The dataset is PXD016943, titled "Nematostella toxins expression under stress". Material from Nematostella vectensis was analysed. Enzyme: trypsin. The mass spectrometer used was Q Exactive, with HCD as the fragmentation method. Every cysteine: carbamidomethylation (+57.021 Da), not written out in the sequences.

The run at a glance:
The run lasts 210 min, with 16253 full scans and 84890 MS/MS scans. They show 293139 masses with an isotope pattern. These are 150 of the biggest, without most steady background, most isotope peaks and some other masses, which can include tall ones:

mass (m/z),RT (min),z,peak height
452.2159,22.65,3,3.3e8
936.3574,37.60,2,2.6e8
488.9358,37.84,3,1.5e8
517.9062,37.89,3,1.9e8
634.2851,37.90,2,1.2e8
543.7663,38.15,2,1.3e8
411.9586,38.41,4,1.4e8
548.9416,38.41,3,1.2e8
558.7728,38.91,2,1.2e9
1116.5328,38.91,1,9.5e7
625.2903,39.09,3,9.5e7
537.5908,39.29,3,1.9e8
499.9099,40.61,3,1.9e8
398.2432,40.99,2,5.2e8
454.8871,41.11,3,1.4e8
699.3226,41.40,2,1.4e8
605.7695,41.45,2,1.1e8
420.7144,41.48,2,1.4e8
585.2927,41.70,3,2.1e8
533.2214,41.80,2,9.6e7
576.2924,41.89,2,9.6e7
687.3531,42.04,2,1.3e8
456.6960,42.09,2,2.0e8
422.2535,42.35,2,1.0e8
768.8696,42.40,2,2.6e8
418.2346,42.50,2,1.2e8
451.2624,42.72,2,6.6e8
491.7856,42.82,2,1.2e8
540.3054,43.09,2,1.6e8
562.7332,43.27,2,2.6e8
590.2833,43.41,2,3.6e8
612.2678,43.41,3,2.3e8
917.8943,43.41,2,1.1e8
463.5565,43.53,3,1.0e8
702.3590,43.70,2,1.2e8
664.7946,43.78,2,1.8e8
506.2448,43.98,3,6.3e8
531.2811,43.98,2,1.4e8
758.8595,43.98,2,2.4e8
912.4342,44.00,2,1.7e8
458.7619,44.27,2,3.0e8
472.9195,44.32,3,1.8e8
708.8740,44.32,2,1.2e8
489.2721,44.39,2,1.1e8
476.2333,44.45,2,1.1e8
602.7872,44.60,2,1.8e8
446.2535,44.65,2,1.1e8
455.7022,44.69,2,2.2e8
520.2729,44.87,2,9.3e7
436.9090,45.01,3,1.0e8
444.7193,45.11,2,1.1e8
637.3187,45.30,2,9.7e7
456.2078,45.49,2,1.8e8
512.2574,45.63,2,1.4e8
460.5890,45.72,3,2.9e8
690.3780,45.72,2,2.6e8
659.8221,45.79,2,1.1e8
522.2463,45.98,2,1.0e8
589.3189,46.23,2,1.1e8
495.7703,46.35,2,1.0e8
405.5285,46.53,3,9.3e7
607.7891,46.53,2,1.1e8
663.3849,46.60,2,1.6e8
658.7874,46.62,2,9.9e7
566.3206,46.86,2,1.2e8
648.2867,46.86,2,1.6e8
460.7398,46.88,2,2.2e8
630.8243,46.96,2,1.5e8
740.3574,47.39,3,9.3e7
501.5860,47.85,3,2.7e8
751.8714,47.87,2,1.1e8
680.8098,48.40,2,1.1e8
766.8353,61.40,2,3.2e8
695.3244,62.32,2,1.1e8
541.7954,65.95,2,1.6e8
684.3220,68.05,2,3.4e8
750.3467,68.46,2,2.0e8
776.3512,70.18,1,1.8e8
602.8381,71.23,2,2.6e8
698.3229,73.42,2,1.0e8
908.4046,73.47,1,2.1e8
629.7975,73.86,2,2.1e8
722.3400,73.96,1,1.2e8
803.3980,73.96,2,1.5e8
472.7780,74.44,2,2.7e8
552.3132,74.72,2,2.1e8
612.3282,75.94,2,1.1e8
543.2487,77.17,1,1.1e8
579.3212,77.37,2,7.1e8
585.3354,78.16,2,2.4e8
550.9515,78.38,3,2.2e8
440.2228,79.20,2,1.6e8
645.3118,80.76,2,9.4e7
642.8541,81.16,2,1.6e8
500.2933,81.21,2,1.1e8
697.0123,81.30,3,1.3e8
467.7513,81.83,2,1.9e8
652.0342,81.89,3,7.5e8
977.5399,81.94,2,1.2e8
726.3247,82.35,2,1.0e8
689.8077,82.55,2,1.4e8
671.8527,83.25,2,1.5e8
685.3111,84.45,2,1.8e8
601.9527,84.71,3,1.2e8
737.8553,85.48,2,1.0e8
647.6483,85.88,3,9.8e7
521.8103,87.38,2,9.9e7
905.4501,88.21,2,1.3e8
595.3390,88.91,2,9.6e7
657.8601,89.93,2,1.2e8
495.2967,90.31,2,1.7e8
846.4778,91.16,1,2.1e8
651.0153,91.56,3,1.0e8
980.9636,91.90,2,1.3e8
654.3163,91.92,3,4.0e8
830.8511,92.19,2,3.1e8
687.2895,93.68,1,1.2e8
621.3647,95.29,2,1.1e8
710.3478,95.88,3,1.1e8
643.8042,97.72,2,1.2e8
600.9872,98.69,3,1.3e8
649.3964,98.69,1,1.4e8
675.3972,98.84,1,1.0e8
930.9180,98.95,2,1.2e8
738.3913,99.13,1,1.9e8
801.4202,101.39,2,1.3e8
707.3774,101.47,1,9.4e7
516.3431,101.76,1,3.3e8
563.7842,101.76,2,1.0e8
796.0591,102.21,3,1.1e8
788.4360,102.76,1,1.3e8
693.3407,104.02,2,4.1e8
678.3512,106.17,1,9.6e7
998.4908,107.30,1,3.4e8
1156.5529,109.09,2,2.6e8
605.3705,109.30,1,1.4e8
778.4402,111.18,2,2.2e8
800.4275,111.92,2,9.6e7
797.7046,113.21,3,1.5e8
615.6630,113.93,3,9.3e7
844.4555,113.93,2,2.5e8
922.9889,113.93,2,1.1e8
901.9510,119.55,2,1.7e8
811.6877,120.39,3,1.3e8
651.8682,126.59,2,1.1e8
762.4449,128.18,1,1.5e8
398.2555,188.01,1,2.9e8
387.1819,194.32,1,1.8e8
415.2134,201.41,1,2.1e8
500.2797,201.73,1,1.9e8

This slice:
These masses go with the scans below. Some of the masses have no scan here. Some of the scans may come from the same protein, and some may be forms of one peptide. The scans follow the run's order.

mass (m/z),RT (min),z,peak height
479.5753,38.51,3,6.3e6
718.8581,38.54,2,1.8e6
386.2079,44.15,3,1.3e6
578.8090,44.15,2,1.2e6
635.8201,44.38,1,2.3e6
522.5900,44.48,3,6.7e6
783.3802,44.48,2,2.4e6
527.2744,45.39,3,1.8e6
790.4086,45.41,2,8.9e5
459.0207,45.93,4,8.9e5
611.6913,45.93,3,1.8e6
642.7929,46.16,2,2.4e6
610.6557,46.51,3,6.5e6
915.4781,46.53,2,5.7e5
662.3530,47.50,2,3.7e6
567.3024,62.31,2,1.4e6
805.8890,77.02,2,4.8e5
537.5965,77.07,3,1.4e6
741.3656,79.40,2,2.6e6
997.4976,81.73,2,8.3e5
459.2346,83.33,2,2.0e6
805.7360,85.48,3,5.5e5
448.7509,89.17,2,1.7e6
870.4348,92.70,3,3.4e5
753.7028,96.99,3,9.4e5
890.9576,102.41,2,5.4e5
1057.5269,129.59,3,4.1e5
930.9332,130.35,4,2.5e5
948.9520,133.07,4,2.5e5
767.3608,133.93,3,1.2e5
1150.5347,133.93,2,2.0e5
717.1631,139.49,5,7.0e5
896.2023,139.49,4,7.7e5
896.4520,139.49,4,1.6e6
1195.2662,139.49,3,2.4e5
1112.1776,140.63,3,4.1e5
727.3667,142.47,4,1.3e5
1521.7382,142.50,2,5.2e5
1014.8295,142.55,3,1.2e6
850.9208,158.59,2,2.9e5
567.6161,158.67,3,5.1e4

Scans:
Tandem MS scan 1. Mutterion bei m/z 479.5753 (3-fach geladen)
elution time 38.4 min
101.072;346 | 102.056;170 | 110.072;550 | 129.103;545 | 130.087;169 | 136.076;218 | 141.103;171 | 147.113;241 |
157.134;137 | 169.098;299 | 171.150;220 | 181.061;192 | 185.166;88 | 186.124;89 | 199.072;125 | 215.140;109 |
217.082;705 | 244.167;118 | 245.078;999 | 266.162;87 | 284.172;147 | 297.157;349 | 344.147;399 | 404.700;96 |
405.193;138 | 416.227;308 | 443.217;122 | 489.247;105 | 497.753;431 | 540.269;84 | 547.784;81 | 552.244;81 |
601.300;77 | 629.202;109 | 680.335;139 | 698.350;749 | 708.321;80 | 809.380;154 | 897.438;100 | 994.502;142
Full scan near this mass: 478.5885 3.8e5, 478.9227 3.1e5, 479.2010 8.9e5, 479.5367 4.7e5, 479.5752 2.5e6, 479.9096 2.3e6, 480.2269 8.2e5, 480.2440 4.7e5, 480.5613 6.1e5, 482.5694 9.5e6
Likeliest peptide: DEVVPAQPTSEHK
Chance of being right: 99%
Fragment ions:
245.078 b2
698.350 y6
217.082 a2
110.072 Imm-H
129.103 y1-18
497.753 y9^2
344.147 b3
297.157 PAQ internal
101.072 Imm-Q
169.098 PA internal
147.113 y1
141.103 PA-28 internal
102.056 Imm-E
130.087 y1-17
809.380 y7-17
284.172 y2
994.502 y9
680.335 y6-18
405.193 y7-17^2
443.217 b4
897.438 y8
404.700 y7-18^2
266.162 y2-18
540.269 b5
552.244 PTSEH internal
601.300 y5

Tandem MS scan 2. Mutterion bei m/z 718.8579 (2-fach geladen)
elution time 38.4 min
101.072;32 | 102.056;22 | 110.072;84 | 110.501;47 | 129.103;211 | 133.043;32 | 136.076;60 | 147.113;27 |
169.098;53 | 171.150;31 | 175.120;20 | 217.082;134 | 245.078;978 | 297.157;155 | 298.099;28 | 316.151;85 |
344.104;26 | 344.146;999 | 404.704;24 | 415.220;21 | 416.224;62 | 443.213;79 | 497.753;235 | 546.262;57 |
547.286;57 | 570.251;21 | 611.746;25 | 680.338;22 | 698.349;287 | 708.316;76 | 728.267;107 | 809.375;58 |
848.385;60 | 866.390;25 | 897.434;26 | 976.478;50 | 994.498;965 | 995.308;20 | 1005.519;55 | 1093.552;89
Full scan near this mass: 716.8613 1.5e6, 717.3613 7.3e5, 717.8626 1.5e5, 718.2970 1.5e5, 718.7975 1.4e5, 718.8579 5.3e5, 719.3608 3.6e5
The same neutral mass as scan 1, at another charge and at about the same time. The peaks in common include scan 1's b2, b3, b4, y1, y6, y9 and y9^2.
Likeliest peptide: DEVVPAQPTSEHK
Chance of being right: 99%
Fragment ions:
344.146 b3
245.078 b2
994.498 y9
698.349 y6
497.753 y9^2
129.103 y1-18
297.157 PAQ internal
217.082 a2
316.151 a3
110.072 Imm-H
443.213 b4
809.375 y7-17
547.286 y10^2
169.098 PA internal
101.072 Imm-Q
147.113 y1
404.704 y7-18^2
680.338 y6-18
102.056 Imm-E
415.220 a4

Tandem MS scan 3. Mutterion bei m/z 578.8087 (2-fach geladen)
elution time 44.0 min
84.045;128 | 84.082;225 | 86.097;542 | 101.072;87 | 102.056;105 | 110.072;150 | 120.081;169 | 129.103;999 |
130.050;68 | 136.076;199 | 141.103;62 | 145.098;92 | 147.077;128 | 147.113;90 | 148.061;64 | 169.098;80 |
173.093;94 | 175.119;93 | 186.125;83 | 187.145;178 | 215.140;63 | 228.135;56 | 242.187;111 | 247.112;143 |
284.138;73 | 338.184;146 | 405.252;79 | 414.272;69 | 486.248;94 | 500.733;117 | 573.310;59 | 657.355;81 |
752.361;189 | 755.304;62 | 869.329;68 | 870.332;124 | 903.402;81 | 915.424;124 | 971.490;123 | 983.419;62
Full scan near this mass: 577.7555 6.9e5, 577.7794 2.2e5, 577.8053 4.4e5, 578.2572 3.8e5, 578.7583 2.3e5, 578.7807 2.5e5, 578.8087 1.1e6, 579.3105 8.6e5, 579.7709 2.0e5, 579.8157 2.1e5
Likeliest peptide: GKPDDVMPGIK
Chance of being right: 90%
Fragment ions:
129.103 y1-18
86.097 Imm-L/I
84.082 Imm-K-17
971.490 y9
242.187 y2-18
486.248 y9^2
147.113 y1
186.125 b2
169.098 b2-17
414.272 y4

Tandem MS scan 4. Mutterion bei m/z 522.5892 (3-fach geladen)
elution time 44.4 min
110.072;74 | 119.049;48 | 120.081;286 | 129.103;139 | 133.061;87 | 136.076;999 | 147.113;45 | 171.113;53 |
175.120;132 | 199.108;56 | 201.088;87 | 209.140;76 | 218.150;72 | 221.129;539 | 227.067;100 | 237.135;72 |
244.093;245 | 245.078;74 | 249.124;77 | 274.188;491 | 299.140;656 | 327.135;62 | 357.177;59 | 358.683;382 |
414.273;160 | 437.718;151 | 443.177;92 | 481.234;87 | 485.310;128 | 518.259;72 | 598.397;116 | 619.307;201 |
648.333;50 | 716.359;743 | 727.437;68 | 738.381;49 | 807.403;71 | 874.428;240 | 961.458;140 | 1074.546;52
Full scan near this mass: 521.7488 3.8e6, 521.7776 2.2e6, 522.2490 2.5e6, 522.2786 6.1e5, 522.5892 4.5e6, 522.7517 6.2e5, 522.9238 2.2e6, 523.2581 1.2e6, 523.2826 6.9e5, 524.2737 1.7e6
Likeliest peptide: TFDQLSPEESKER
Chance of being right: 99%
Fragment ions:
221.129 a2
120.081 Imm-F
874.428 y7
437.718 y7^2
961.458 y8
175.120 y1
443.177 SPEE internal
481.234 y8^2
249.124 b2
357.177 DQL internal
1074.546 y9
648.333 y5

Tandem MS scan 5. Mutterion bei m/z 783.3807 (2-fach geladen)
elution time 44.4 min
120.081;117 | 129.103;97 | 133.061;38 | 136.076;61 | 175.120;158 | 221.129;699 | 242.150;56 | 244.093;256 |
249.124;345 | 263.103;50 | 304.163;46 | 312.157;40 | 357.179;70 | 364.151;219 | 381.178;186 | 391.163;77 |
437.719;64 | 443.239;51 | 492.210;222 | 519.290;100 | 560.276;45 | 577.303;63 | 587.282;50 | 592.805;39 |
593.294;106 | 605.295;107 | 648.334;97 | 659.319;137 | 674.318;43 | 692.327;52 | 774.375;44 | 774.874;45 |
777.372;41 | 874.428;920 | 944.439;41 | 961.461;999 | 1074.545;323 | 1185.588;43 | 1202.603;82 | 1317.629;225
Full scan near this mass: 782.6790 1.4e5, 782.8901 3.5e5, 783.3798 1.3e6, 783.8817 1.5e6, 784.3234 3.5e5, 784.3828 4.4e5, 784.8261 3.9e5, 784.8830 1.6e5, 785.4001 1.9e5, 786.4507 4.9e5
The same neutral mass as scan 4, in a different charge state and at about the same time. Recurring here: scan 4's b2, y1, y5, y7, y7^2, y8 and y9.
Likeliest peptide: TFDQLSPEESKER
Chance of being right: 99%
Fragment ions:
961.461 y8
874.428 y7
221.129 a2
249.124 b2
1074.545 y9
244.093 DQ internal
1317.629 y11
492.210 b4
364.151 b3
175.120 y1
659.319 y11^2
120.081 Imm-F
605.295 b5
593.294 y10-17^2
519.290 y4
648.334 y5
1202.603 y10
391.163 FDQ internal
357.179 DQL internal
437.719 y7^2
577.303 a5
242.150 QL internal
692.327 b6
263.103 FD internal
587.282 b5-18
304.163 y2
774.874 prec-18^2 isotope
774.375 prec-18^2
1185.588 y10-17
674.318 b6-18
944.439 y8-17
777.372 y6
592.805 y10-18^2

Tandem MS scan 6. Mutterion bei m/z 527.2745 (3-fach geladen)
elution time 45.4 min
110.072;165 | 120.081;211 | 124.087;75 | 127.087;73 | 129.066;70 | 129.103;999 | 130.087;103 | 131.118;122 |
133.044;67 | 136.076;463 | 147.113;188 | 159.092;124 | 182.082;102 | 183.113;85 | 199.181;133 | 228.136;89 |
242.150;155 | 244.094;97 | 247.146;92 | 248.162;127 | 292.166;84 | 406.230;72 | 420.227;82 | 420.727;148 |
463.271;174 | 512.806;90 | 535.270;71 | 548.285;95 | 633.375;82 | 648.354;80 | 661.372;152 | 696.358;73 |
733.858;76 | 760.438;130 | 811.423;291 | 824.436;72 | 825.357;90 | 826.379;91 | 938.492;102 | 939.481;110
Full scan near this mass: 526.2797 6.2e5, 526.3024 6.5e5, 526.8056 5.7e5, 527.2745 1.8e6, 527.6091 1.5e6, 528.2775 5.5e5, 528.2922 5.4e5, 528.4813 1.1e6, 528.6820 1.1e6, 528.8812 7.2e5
Likeliest peptide: INEADVNKDGYLTK
Chance of being right: 99%
Fragment ions:
129.103 y1-18
136.076 Imm-Y
147.113 y1
248.162 y2
130.087 y1-17
938.492 y8
228.136 b2
733.858 y13^2
696.358 y6
824.436 y7

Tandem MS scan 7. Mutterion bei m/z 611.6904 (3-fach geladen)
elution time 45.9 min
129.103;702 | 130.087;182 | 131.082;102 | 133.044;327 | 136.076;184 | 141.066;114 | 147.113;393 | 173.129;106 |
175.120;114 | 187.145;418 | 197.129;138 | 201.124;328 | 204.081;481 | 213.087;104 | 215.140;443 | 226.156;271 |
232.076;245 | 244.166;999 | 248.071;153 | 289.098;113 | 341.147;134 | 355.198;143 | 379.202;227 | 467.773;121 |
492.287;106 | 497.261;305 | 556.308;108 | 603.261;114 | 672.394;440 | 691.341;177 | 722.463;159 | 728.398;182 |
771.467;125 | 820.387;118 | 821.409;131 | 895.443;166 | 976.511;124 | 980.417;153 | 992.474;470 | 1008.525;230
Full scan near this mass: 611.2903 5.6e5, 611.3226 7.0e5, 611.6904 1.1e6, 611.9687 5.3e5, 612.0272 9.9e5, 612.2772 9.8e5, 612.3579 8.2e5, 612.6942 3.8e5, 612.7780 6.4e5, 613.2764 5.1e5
Likeliest peptide: TGPKKPLPDQVSIVEPK
Chance of being right: 90%
Fragment ions:
244.166 y2
129.103 y1-18
672.394 y6
147.113 y1
226.156 y2-18
130.087 y1-17
722.463 b7
355.198 y3-18
341.147 PDQ internal
771.467 y7
467.773 b9^2
141.066 b2-18
556.308 y10^2
131.082 a2

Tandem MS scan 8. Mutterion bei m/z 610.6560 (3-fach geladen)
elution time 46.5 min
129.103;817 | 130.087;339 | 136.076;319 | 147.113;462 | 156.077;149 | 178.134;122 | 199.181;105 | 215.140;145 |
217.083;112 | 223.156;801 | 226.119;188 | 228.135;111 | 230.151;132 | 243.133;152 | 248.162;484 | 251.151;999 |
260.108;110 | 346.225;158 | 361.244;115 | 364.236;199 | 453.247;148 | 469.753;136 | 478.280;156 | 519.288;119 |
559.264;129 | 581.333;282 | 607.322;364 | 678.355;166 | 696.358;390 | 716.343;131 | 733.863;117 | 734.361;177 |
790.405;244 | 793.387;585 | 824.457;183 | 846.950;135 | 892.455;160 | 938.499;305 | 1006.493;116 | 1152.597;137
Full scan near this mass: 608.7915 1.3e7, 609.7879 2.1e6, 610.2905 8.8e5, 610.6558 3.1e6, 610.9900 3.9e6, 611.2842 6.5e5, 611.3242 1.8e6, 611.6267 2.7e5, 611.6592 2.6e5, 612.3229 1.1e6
Relative to scan 6, this peptide measures about 250.14 Da heavier. Recurring here: scan 6's y1, y2, y6, y8 and y13^2. Moved by the same mass: that scan's b2 to 478.280 (b4 here).
Likeliest peptide: HLINEADVNKDGYLTK
Chance of being right: 99%
Fragment ions:
251.151 b2
129.103 y1-18
223.156 a2
793.387 b7
248.162 y2
147.113 y1
696.358 y6
607.322 b5
130.087 y1-17
136.076 Imm-Y
938.499 y8
581.333 y5
790.405 y14^2
364.236 b3
824.457 y7
734.361 y13^2 isotope
678.355 b6
892.455 b8
346.225 b3-18
478.280 b4
215.140 LT internal
1152.597 y10
469.753 y8^2
846.950 y15^2
230.151 y2-18
519.288 y9^2
733.863 y13^2
1006.493 b9
361.244 y3
228.135 IN internal

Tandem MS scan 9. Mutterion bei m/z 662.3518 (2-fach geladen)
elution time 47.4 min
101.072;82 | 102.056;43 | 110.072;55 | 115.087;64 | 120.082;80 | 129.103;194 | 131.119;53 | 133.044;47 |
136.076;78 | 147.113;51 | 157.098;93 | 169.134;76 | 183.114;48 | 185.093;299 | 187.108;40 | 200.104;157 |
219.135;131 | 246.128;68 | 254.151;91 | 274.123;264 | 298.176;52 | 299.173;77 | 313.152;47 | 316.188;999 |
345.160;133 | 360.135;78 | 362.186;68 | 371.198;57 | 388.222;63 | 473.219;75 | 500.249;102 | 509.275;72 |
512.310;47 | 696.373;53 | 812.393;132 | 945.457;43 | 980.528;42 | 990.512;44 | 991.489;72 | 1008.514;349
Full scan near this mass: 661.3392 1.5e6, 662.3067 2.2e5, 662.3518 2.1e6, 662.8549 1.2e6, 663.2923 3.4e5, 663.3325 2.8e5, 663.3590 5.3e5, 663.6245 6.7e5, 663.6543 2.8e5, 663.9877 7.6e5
Likeliest peptide: GGKQEPSQPVPSL
Chance of being right: 90%
Fragment ions:
316.188 y3
1008.514 b10
185.093 PS internal
812.393 b8
219.135 y2
500.249 b5
157.098 PS-28 internal
101.072 Imm-Q
991.489 b10-17
509.275 PSQPV internal
298.176 y3-18
512.310 y5
313.152 PSQ internal
990.512 b10-18
102.056 Imm-E

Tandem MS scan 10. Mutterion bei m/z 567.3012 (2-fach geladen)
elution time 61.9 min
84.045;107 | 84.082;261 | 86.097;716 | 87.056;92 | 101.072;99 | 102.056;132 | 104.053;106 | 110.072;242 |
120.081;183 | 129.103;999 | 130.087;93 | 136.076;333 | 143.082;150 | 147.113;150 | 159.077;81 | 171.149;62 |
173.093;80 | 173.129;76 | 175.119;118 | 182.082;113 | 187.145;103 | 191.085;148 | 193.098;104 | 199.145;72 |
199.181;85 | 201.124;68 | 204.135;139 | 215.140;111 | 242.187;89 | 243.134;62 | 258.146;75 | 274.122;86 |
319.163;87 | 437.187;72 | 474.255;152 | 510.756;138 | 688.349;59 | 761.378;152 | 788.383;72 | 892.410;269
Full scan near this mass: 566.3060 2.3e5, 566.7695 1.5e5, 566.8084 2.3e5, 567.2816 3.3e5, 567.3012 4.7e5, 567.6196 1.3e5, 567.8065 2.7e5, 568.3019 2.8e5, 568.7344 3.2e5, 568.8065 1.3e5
Likeliest peptide: IKMDDLVDGK
Chance of being right: 95%
Fragment ions:
129.103 y1-18
86.097 Imm-L/I
892.410 y8
84.082 Imm-K-17
147.113 y1
204.135 y2
510.756 y9^2
104.053 Imm-M
130.087 y1-17
242.187 b2
319.163 y3

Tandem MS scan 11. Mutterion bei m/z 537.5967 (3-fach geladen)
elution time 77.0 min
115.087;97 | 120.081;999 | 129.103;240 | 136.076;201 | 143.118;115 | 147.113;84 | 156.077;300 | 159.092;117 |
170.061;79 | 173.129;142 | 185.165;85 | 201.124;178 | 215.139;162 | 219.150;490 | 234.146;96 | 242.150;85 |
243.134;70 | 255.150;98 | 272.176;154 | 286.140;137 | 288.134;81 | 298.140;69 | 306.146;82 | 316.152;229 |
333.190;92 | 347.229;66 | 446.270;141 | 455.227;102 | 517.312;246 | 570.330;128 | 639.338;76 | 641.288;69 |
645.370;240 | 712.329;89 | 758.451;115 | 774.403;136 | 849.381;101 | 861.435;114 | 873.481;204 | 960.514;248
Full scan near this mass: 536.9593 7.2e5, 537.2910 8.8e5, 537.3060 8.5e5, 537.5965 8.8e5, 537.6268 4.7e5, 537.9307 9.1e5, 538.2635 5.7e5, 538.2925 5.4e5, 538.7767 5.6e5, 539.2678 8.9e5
Likeliest peptide: FVDGLMVHAGEPTTH
Chance of being right: 90%
Fragment ions:
120.081 Imm-F
219.150 a2
156.077 y1
286.140 DGL internal
455.227 y4
849.381 y8
712.329 y7
641.288 y6

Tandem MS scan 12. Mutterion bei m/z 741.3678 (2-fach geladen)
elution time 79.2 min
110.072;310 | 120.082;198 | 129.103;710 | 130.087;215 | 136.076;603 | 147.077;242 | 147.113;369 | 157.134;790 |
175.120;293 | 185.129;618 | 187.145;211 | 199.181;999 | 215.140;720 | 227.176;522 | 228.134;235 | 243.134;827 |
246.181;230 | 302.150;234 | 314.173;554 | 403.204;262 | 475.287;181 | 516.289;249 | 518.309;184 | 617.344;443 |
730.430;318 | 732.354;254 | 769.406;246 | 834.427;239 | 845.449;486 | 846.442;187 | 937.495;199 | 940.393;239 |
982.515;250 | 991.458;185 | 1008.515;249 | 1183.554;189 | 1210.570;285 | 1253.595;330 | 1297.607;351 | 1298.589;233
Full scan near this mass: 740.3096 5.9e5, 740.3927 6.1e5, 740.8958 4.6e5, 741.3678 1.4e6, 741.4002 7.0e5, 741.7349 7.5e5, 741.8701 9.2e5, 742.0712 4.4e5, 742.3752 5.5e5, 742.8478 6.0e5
Likeliest peptide: ALSSDYDLTINNR
Chance of being right: 99%
Fragment ions:
157.134 a2
185.129 b2
136.076 Imm-Y
845.449 y7
617.344 y5
1297.607 y11
730.430 y6
175.120 y1
1210.570 y10
403.204 y3
732.354 prec-18^2
1008.515 y8
516.289 y4

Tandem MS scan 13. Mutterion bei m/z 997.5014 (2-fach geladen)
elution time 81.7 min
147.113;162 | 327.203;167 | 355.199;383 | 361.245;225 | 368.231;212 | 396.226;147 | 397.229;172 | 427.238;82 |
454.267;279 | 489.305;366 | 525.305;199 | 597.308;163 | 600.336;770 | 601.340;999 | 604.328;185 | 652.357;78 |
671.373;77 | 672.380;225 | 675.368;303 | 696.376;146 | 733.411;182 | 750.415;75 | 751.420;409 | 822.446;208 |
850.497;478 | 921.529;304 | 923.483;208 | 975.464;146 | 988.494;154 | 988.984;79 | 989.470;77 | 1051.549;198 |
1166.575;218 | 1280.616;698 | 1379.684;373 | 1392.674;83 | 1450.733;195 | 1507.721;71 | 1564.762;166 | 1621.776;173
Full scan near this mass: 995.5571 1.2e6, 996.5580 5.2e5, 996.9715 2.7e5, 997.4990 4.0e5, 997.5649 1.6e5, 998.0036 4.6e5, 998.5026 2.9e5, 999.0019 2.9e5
Likeliest peptide: LGTTGGGAVNDQTFADGATLK
Chance of being right: 99%
Fragment ions:
1280.616 y12
355.199 b4-18
1379.684 y13
489.305 y5
675.368 y7
361.245 y3
1166.575 y11
822.446 y8
923.483 y9
1051.549 y10
1450.733 y14
604.328 y6
1621.776 y17
1564.762 y16
597.308 b8-18
147.113 y1
988.494 prec-18^2
696.376 b9-18
988.984 prec-17^2

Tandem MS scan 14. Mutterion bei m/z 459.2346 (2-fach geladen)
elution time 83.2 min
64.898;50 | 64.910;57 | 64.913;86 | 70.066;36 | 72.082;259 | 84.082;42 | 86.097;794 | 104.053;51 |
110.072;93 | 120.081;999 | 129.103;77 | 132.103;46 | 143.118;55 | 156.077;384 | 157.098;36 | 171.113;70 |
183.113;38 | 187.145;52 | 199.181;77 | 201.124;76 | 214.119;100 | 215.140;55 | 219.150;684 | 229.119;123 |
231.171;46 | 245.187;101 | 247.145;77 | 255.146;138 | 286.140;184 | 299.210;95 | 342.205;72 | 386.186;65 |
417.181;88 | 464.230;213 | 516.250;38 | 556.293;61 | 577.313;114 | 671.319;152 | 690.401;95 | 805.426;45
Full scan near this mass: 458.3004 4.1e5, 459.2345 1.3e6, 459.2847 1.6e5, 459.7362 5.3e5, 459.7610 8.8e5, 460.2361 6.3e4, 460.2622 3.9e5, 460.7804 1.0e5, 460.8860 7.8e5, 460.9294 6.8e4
Likeliest peptide: FVDGLMVH
Chance of being right: 98%
Fragment ions:
120.081 Imm-F
86.097 Imm-L/I
219.150 a2
156.077 y1
72.082 Imm-V
286.140 DGL internal
671.319 y6
255.146 y2
110.072 Imm-H
417.181 DGLM internal
247.145 b2
171.113 GL internal
386.186 y3
556.293 y5
143.118 GL-28 internal
104.053 Imm-M

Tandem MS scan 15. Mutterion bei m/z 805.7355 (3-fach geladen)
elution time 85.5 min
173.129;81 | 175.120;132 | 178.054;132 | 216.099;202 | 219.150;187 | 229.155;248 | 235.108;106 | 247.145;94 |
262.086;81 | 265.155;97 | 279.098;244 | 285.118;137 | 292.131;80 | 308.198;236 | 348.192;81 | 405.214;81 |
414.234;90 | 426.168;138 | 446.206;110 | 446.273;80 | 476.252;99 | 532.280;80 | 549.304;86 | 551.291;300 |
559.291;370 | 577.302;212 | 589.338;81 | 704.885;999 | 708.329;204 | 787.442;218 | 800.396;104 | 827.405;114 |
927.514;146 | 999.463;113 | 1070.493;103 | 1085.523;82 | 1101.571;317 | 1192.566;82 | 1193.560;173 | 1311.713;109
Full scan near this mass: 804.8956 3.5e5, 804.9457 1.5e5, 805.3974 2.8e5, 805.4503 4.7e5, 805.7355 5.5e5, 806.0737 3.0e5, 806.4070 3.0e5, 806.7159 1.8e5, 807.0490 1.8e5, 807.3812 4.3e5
Likeliest peptide: FVDGLMVHAGEPTTHYVDTAVR
Chance of being right: 60%
Fragment ions:
219.150 a2
175.120 y1
827.405 y15^2
247.145 b2
446.273 y4
532.280 b5

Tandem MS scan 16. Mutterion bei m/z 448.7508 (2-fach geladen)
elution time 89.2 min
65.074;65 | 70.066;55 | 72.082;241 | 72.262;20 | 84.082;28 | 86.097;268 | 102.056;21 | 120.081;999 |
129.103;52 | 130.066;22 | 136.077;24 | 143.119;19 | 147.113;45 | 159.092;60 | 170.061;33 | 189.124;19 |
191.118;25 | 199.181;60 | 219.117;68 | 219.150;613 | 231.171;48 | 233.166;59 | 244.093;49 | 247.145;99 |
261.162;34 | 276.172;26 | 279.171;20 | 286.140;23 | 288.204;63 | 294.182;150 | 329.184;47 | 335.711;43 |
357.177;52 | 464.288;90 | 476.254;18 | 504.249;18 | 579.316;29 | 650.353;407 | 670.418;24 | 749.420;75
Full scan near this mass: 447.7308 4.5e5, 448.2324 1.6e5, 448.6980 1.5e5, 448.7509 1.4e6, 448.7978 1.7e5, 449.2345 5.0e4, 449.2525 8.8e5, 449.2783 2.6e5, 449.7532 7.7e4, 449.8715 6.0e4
Likeliest peptide: FVADGLFK
Chance of being right: 99%
Fragment ions:
120.081 Imm-F
219.150 a2
650.353 y6
86.097 Imm-L/I
72.082 Imm-V
294.182 y2
247.145 b2
464.288 y4
749.420 y7
233.166 LF-28 internal
357.177 ADGL internal
129.103 y1-18
244.093 ADG internal
147.113 y1
261.162 LF internal
579.316 y5
84.082 Imm-K-17
276.172 y2-18
286.140 VAD internal

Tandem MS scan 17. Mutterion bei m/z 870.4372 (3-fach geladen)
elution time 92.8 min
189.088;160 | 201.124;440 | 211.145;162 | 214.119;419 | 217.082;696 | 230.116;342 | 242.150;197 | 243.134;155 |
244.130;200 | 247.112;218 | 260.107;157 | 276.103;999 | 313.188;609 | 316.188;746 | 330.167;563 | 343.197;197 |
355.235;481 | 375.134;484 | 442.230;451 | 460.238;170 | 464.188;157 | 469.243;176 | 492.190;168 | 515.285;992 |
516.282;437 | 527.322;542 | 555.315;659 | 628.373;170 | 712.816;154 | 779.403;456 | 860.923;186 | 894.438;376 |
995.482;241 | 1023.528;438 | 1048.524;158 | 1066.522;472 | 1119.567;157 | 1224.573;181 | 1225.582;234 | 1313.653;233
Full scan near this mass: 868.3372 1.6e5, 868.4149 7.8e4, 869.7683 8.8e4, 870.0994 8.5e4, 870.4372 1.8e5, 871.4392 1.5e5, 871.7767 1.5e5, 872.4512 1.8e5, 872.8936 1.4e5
Likeliest peptide: SEIIDKHEVFAGSQATDFGDALTR at M+2
Chance of being right: 90%
Fragment ions:
217.082 b2
330.167 b3
1066.522 y10
779.403 y7
894.438 y8
995.482 y9
189.088 a2

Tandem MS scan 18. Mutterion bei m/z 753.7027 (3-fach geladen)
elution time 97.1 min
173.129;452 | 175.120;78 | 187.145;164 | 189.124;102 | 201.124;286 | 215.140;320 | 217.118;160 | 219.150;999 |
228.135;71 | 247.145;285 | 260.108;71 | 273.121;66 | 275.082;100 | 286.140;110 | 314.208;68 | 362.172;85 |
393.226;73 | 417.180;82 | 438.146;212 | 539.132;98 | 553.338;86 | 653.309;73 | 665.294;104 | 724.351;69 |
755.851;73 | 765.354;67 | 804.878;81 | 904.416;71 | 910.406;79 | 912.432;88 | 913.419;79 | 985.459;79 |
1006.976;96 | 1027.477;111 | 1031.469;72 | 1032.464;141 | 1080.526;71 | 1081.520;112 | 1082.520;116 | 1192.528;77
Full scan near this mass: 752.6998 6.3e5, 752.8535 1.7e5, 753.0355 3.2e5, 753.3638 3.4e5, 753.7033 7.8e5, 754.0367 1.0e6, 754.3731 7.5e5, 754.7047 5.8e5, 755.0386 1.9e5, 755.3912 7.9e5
Likeliest peptide: FVDGLMVHAGEPTTHYVDTAV
Chance of being right: 60%
Fragment ions:
219.150 a2
247.145 b2
286.140 DGL internal
189.124 y2
1006.976 y19^2
362.172 b3
417.180 DGLM internal
985.459 b18^2

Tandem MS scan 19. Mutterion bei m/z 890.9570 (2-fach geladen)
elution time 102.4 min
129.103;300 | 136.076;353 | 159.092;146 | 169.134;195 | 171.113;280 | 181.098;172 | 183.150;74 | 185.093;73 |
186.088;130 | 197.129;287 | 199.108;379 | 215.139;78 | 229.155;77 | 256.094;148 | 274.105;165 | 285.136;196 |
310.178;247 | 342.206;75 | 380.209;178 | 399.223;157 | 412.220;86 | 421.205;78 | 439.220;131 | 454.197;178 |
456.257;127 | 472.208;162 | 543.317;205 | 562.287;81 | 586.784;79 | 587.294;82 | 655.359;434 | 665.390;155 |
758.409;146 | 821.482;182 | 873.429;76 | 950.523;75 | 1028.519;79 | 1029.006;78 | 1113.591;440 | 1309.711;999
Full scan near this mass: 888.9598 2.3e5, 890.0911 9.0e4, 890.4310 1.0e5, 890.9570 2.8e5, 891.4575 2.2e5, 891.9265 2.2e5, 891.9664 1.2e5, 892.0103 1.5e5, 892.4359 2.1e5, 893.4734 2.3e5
Likeliest peptide: ASDPTPVYEGVIIEYK
Chance of being right: 99%
Fragment ions:
1309.711 y11
1113.591 y9
655.359 y11^2
199.108 PT internal
136.076 Imm-Y
129.103 y1-18
197.129 PV internal
171.113 PT-28 internal
310.178 y2
169.134 PV-28 internal
821.482 y7
454.197 b5-18
181.098 PT-18 internal
274.105 b3
472.208 b5
399.223 EGVI internal
665.390 y5
256.094 b3-18
439.220 y3
950.523 y8

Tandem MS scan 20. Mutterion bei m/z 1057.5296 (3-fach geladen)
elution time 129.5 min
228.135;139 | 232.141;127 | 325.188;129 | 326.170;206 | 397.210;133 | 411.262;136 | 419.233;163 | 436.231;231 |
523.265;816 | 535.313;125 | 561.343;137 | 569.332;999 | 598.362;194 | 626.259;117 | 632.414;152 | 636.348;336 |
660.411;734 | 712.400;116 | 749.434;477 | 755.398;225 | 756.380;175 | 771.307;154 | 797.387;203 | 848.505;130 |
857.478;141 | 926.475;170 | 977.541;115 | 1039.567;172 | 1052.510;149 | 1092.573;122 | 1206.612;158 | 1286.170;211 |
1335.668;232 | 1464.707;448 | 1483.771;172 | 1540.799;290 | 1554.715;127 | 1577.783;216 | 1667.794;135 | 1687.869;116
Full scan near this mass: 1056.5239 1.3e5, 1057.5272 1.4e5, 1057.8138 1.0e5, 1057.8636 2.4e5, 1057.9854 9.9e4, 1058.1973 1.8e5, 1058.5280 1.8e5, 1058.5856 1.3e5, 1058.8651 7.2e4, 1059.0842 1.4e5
Likeliest peptide: KITAFVPNDGCLNYIEENDEVLISGFGR
Chance of being right: 99%
Fragment ions:
523.265 y5
660.411 b6
749.434 y7
1464.707 y13
636.348 y6
1335.668 y12
436.231 y4
1577.783 y14
797.387 b14^2
419.233 TAFV internal
1206.612 y11
632.414 a6
228.135 LN internal
561.343 b5
848.505 y8
232.141 y2
1092.573 y10
977.541 y9

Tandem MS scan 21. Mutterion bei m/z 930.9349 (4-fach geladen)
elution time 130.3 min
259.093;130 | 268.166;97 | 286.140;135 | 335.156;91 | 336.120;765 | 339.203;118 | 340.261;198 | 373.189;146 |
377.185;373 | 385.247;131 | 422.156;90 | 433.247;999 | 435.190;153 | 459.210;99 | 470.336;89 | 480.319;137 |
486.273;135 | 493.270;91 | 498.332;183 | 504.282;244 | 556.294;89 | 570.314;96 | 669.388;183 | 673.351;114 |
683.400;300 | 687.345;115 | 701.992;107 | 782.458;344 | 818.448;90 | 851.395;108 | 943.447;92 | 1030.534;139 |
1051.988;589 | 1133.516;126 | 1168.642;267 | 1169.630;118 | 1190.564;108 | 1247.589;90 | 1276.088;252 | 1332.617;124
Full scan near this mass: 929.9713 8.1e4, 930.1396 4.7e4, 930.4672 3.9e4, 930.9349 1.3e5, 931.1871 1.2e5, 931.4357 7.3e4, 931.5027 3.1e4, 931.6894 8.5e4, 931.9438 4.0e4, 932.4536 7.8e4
Likeliest peptide: DGYVSLEEYLGDLYPESEKEDEEPDWVKTER at M+1
Chance of being right: 90%
Fragment ions:
336.120 b3
1051.988 y17^2
1276.088 y21^2
435.190 b4
1030.534 y8
286.140 LGD internal
1133.516 y18^2
1332.617 y22^2
459.210 SLEE internal
1247.589 y20^2
422.156 EEY internal
818.448 y6

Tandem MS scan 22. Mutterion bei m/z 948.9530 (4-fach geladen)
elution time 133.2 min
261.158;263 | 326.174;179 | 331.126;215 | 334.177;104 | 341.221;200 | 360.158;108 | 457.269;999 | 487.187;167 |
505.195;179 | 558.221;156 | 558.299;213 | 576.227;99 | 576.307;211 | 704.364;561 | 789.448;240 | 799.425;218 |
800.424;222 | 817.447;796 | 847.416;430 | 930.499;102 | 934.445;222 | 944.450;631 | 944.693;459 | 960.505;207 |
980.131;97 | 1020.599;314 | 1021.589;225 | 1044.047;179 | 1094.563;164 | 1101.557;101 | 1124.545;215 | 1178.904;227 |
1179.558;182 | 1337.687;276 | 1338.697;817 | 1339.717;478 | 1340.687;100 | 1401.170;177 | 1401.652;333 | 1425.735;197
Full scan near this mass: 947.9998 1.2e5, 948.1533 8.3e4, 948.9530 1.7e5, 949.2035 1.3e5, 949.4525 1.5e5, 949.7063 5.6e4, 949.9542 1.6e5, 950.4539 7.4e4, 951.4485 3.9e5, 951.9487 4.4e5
Likeliest peptide: EEYTAFLHPEEYEYMKDVVVEETLDDIDKNK at M+1
Chance of being right: 60%
Fragment ions:
944.450 prec-17^4
944.693 prec-17^4 isotope
847.416 y7
261.158 y2
934.445 y23^3
960.505 y8
505.195 b4-18
1401.170 y23^2
930.499 y16^2
576.227 b5-18
980.131 y24^3

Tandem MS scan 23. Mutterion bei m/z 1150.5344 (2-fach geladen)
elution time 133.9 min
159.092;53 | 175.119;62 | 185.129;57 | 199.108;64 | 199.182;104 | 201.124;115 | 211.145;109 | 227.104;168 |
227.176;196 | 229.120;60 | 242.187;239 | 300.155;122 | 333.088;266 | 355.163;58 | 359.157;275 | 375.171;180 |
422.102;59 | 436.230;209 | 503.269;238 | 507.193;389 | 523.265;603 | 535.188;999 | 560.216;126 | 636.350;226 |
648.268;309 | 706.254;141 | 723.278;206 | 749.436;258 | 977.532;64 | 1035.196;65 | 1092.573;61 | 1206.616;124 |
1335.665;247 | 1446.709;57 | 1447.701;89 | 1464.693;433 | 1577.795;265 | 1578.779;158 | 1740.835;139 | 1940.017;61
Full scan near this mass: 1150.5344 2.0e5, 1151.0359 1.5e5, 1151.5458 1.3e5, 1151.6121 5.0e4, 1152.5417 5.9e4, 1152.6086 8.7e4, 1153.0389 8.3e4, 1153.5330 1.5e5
Relative to scan 20, this peptide measures about 870.51 Da lighter. Shared peaks include scan 20's y6, y7, y9, y10, y11, y12, y13 and y14.
Likeliest peptide: DGCLNYIEENDEVLISGFGR
Chance of being right: 99%
Fragment ions:
523.265 y5
1464.693 y13
333.088 b3
1577.795 y14
749.436 y7
1335.665 y12
636.350 y6
436.230 y4
723.278 b6
227.176 LI internal
706.254 b6-17
1740.835 y15
560.216 b5
1206.616 y11
201.124 IS internal
199.182 LI-28 internal
1447.701 y13-18 isotope
977.532 y9
175.119 y1
1092.573 y10
229.120 EV internal
1446.709 y13-18

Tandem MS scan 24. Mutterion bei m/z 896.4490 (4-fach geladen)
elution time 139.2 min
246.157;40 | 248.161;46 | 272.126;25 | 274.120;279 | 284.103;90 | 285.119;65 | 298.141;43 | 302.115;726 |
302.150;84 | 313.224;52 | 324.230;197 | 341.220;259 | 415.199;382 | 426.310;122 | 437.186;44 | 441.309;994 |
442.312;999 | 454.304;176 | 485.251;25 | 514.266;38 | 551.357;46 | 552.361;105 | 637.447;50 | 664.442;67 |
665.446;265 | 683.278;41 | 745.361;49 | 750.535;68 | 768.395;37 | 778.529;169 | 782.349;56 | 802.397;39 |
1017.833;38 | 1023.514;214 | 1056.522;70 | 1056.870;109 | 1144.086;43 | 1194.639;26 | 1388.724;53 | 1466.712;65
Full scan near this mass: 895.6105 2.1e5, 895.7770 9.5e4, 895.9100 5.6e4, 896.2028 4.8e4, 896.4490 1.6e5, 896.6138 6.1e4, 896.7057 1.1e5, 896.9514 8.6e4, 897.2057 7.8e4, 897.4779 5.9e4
Likeliest peptide: DWIVPADFDHVGAEVTHLINEADVNKDGYLTK at M+1
Chance of being right: 60%
Fragment ions:
302.115 b2
415.199 b3
274.120 a2
341.220 LIN internal
1023.514 y28^3
284.103 b2-18
1056.522 y29^3
1466.712 y13
248.161 y2
1144.086 y21^2
683.278 PADFDH internal
514.266 b4

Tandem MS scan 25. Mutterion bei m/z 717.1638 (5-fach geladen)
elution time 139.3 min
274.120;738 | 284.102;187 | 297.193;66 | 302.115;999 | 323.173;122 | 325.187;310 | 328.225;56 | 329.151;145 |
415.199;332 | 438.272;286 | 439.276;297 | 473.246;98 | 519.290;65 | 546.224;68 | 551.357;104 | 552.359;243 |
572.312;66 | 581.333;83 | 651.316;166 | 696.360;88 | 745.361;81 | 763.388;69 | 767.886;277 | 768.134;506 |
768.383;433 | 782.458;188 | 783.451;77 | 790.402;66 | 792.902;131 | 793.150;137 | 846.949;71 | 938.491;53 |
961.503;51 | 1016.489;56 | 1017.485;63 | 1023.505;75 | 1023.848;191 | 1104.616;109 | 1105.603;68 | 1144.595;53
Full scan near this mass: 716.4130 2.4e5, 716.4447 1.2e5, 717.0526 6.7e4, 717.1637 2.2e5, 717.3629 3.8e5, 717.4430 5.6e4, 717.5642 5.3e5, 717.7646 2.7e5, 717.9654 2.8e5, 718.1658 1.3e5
Compared with scan 8, the neutral mass is about 1751.84 Da heavier. The peaks in common include that scan's y5, y6, y8, y9^2, y14^2 and y15^2.
Likeliest peptide: DWIVPADFDHVGAEVTHLINEADVNKDGYLTK
Chance of being right: 90%
Fragment ions:
302.115 b2
274.120 a2
415.199 b3
1023.848 y28^3 isotope
284.102 b2-18
696.360 y6
581.333 y5
1023.505 y28^3
846.949 y15^2
546.224 PADFD internal
790.402 y14^2
519.290 y9^2
938.491 y8

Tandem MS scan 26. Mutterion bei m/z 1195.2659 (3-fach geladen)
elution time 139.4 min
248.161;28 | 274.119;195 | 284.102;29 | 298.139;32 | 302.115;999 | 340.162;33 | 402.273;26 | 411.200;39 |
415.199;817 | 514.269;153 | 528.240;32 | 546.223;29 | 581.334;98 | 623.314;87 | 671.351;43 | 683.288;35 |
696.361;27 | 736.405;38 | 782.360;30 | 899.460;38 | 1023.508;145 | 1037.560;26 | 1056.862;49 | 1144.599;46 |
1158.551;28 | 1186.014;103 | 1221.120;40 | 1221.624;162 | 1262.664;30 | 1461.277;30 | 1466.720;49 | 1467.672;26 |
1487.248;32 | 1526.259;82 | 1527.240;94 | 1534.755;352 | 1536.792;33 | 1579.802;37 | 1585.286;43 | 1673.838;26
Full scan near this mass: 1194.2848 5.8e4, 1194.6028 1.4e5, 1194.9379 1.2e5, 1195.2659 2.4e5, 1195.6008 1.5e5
Likeliest peptide: DWIVPADFDHVGAEVTHLINEADVNKDGYLTK at M+2
Chance of being right: 90%
Fragment ions:
302.115 b2
415.199 b3
1534.755 y28^2
274.119 a2
514.269 b4
581.334 y5
1526.259 y28-17^2
1466.720 y13
1579.802 y14
284.102 b2-18
546.223 PADFD internal
248.161 y2
696.361 y6
1037.560 y9

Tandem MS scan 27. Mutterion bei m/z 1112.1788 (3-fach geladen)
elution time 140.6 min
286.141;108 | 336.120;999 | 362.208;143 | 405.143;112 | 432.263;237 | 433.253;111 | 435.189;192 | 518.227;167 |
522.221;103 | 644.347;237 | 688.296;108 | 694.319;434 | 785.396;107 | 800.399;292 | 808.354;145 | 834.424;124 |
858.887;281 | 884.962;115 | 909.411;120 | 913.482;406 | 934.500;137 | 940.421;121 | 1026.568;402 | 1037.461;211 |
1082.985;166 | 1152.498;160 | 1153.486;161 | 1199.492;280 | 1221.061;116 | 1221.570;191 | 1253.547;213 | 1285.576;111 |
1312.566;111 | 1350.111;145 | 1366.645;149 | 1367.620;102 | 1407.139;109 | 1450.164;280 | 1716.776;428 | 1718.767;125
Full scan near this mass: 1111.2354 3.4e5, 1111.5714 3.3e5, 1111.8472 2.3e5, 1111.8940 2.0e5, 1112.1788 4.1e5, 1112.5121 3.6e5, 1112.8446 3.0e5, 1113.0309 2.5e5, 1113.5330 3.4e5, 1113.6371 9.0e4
Likeliest peptide: DGYVSLEEYLGDLYPESEKEDEEPDWVK at M+1
Chance of being right: 90%
Fragment ions:
336.120 b3
1716.776 y14
858.887 y14^2
1450.164 y24^2
644.347 y5
432.263 y3
435.189 b4
1221.570 y20^2 isotope
1082.985 y18^2
1350.111 y22^2
940.421 y15^2
1221.061 y20^2
1285.576 y21^2
286.141 LGD internal
522.221 b5

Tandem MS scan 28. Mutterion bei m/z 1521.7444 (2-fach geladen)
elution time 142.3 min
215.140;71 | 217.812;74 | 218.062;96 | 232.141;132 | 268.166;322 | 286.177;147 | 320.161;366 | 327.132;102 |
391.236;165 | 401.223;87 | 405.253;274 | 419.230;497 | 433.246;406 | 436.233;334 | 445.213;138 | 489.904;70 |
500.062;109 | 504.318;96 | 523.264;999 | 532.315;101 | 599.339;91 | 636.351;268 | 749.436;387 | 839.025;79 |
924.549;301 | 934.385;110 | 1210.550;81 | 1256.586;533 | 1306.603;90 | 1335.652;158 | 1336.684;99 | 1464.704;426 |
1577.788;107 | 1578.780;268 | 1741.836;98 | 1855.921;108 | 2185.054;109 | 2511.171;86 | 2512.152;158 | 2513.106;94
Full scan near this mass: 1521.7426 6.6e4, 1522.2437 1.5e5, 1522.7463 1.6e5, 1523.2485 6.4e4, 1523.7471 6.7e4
Relative to scan 20, the neutral mass is about 128.09 Da lighter. Recurring here: that scan's y2, y4, y5, y6, y7, y12, y13 and y14. Shifted by that mass: that scan's b5 to 433.246 (b4 here), b6 to 532.315 (b5 here).
Likeliest peptide: ITAFVPNDGCLNYIEENDEVLISGFGR
Chance of being right: 99%
Fragment ions:
523.264 y5
419.230 TAFV internal
1464.704 y13
433.246 b4
749.436 y7
320.161 TAF internal
436.233 y4
268.166 b3-18
405.253 a4
636.351 y6
1578.780 b14
1335.652 y12
286.177 b3
232.141 y2
2185.054 y19
1577.788 y14
327.132 PND internal
532.315 b5
218.062 GC internal
504.318 a5
2511.171 y22
215.140 b2

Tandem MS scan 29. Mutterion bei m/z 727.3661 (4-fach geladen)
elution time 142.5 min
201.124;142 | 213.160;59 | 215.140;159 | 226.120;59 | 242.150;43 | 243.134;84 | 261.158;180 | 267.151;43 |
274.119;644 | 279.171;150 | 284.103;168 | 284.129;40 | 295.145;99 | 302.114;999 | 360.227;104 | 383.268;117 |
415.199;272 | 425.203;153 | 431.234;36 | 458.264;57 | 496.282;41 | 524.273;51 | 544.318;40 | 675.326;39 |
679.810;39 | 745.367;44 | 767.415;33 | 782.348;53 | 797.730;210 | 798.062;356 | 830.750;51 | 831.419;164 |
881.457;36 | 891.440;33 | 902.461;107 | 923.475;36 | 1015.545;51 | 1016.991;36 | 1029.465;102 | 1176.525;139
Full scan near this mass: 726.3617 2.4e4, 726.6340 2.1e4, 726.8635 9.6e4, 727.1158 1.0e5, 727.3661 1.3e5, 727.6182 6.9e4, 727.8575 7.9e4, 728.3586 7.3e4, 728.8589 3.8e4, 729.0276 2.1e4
Likeliest peptide: DWIVPADFDHVGAEVTHLINEADVNK at M+2
Chance of being right: 90%
Fragment ions:
302.114 b2
274.119 a2
798.062 y22^3 isotope
415.199 b3
797.730 y22^3
261.158 y2
284.103 b2-18
201.124 VT internal
902.461 y8
360.227 y3
213.160 IV internal
830.750 y23^3
1015.545 y9
675.326 y6
923.475 y17^2

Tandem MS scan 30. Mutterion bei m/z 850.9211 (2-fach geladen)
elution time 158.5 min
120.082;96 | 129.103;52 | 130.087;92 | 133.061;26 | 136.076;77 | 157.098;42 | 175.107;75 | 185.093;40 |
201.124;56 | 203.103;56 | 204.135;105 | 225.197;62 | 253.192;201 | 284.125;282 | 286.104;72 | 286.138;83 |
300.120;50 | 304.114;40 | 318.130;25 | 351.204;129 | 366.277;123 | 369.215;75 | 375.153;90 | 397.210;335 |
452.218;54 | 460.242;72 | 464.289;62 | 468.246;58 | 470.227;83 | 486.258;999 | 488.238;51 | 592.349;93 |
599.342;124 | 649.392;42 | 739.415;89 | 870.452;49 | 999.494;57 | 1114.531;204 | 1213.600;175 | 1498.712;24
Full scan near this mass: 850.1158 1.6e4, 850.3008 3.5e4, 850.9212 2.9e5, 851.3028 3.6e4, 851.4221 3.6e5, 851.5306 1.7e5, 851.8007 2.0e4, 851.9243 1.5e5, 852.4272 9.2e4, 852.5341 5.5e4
Likeliest peptide: TTDGLVDEMFGALFGK
Chance of being right: 99%
Fragment ions:
1114.531 y10
1213.600 y11
351.204 y3
204.135 y2
120.082 Imm-F
592.349 y6
130.087 y1-17
375.153 b4
739.415 y7
286.138 DGL internal
470.227 b5-18
175.107 a2
460.242 a5
464.289 y4
999.494 y9
203.103 b2
129.103 y1-18
488.238 b5
300.120 b3-18
870.452 y8
185.093 b2-18
318.130 b3
1498.712 y14

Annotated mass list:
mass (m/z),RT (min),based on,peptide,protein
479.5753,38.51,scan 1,DEVVPAQPTSEHK,40S ribosomal protein S3 (A7RFX1)
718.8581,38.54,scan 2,DEVVPAQPTSEHK,40S ribosomal protein S3 (A7RFX1)
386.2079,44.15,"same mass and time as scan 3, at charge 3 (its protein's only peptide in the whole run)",GKPDDVMPGIK,Ubiquitin-like domain-containing protein (A7RUD6) (rests on one peptide)
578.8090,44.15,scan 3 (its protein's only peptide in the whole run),GKPDDVMPGIK,Ubiquitin-like domain-containing protein (A7RUD6) (rests on one peptide)
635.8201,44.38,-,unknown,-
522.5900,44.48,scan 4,TFDQLSPEESKER,Reticulocalbin-3 (A7SUH8)
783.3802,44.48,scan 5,TFDQLSPEESKER,Reticulocalbin-3 (A7SUH8)
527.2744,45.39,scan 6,INEADVNKDGYLTK,Reticulocalbin-3 (A7SUH8)
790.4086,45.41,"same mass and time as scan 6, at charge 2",INEADVNKDGYLTK,Reticulocalbin-3 (A7SUH8)
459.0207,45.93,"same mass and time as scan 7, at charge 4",TGPKKPLPDQVSIVEPK,40S ribosomal protein S3 (A7RFX1)
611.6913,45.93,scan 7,TGPKKPLPDQVSIVEPK,40S ribosomal protein S3 (A7RFX1)
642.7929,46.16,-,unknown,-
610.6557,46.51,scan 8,HLINEADVNKDGYLTK,Reticulocalbin-3 (A7SUH8)
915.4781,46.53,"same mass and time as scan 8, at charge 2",HLINEADVNKDGYLTK,Reticulocalbin-3 (A7SUH8)
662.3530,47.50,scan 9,GGKQEPSQPVPSL,40S ribosomal protein S3 (A7RFX1)
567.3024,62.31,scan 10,IKMDDLVDGK,Reticulocalbin-3 (A7SUH8)
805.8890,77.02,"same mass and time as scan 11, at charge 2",FVDGLMVHAGEPTTH,40S ribosomal protein S3 (A7RFX1)
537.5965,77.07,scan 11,FVDGLMVHAGEPTTH,40S ribosomal protein S3 (A7RFX1)
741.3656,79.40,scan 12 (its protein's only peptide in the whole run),ALSSDYDLTINNR,Uncharacterized protein (A7SQ46) (rests on one peptide)
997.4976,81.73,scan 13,LGTTGGGAVNDQTFADGATLK,UNC-45/Cro1/She4 central domain-containing protein (A7SGJ7)
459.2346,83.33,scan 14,FVDGLMVH,40S ribosomal protein S3 (A7RFX1)
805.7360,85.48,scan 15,FVDGLMVHAGEPTTHYVDTAVR (uncertain),"40S ribosomal protein S3 (A7RFX1), if the peptide is right"
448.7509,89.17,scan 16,FVADGLFK,40S ribosomal protein S3 (A7RFX1)
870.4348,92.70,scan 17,SEIIDKHEVFAGSQATDFGDALTR at M+2,Reticulocalbin-3 (A7SUH8)
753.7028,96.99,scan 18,FVDGLMVHAGEPTTHYVDTAV (uncertain),"40S ribosomal protein S3 (A7RFX1), if the peptide is right"
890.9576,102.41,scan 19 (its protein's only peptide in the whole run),ASDPTPVYEGVIIEYK,Uncharacterized protein (A7RMR4) (rests on one peptide)
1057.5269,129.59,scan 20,KITAFVPNDGCLNYIEENDEVLISGFGR,Small ribosomal subunit protein uS12 (A7RFJ1)
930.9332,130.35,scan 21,DGYVSLEEYLGDLYPESEKEDEEPDWVKTER at M+1,Reticulocalbin-3 (A7SUH8)
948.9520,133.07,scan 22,EEYTAFLHPEEYEYMKDVVVEETLDDIDKNK at M+1 (uncertain),"Reticulocalbin-3 (A7SUH8), if the peptide is right"
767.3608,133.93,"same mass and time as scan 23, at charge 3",DGCLNYIEENDEVLISGFGR,Small ribosomal subunit protein uS12 (A7RFJ1)
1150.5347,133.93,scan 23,DGCLNYIEENDEVLISGFGR,Small ribosomal subunit protein uS12 (A7RFJ1)
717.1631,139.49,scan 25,DWIVPADFDHVGAEVTHLINEADVNKDGYLTK,Reticulocalbin-3 (A7SUH8)
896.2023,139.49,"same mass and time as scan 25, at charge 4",DWIVPADFDHVGAEVTHLINEADVNKDGYLTK,Reticulocalbin-3 (A7SUH8)
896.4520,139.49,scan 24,DWIVPADFDHVGAEVTHLINEADVNKDGYLTK at M+1 (uncertain),"Reticulocalbin-3 (A7SUH8), if the peptide is right"
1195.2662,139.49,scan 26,DWIVPADFDHVGAEVTHLINEADVNKDGYLTK at M+2,Reticulocalbin-3 (A7SUH8)
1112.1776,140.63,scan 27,DGYVSLEEYLGDLYPESEKEDEEPDWVK at M+1,Reticulocalbin-3 (A7SUH8)
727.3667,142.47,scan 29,DWIVPADFDHVGAEVTHLINEADVNK at M+2,Reticulocalbin-3 (A7SUH8)
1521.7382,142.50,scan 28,ITAFVPNDGCLNYIEENDEVLISGFGR,Small ribosomal subunit protein uS12 (A7RFJ1)
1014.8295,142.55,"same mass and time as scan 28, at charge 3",ITAFVPNDGCLNYIEENDEVLISGFGR,Small ribosomal subunit protein uS12 (A7RFJ1)
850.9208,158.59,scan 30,TTDGLVDEMFGALFGK,UNC-45/Cro1/She4 central domain-containing protein (A7SGJ7)
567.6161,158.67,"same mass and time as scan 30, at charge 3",TTDGLVDEMFGALFGK,UNC-45/Cro1/She4 central domain-containing protein (A7SGJ7)

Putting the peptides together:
- Scans 1, 2, 7, 9, 11, 14 and 16: 6 peptides of 40S ribosomal protein S3 (NEMVEDRAFT_v1g158071, A7RFX1). These scans cover residues 11-18, 152-166 and 198-240 of its 240 residues. Scans 15 and 18 may belong here too.
- Scans 4, 5, 6, 8, 10, 17, 21, 25, 26, 27 and 29: 9 peptides of Reticulocalbin-3 (NEMVEDRAFT_v1g174458, A7SUH8). These scans cover residues 61-73, 125-134, 221-251 and 273-328 of its 332 residues. Scans 22 and 24 may belong here too.
- Scans 13 and 30: 2 peptides of UNC-45/Cro1/She4 central domain-containing protein (NEMVEDRAFT_v1g245134, A7SGJ7). These scans cover residues 155-170 and 613-633 of its 691 residues.
- Scans 20, 23 and 28: 3 peptides of Small ribosomal subunit protein uS12 (NEMVEDRAFT_v1g177191, A7RFJ1). These scans cover residues 80-107 of its 143 residues.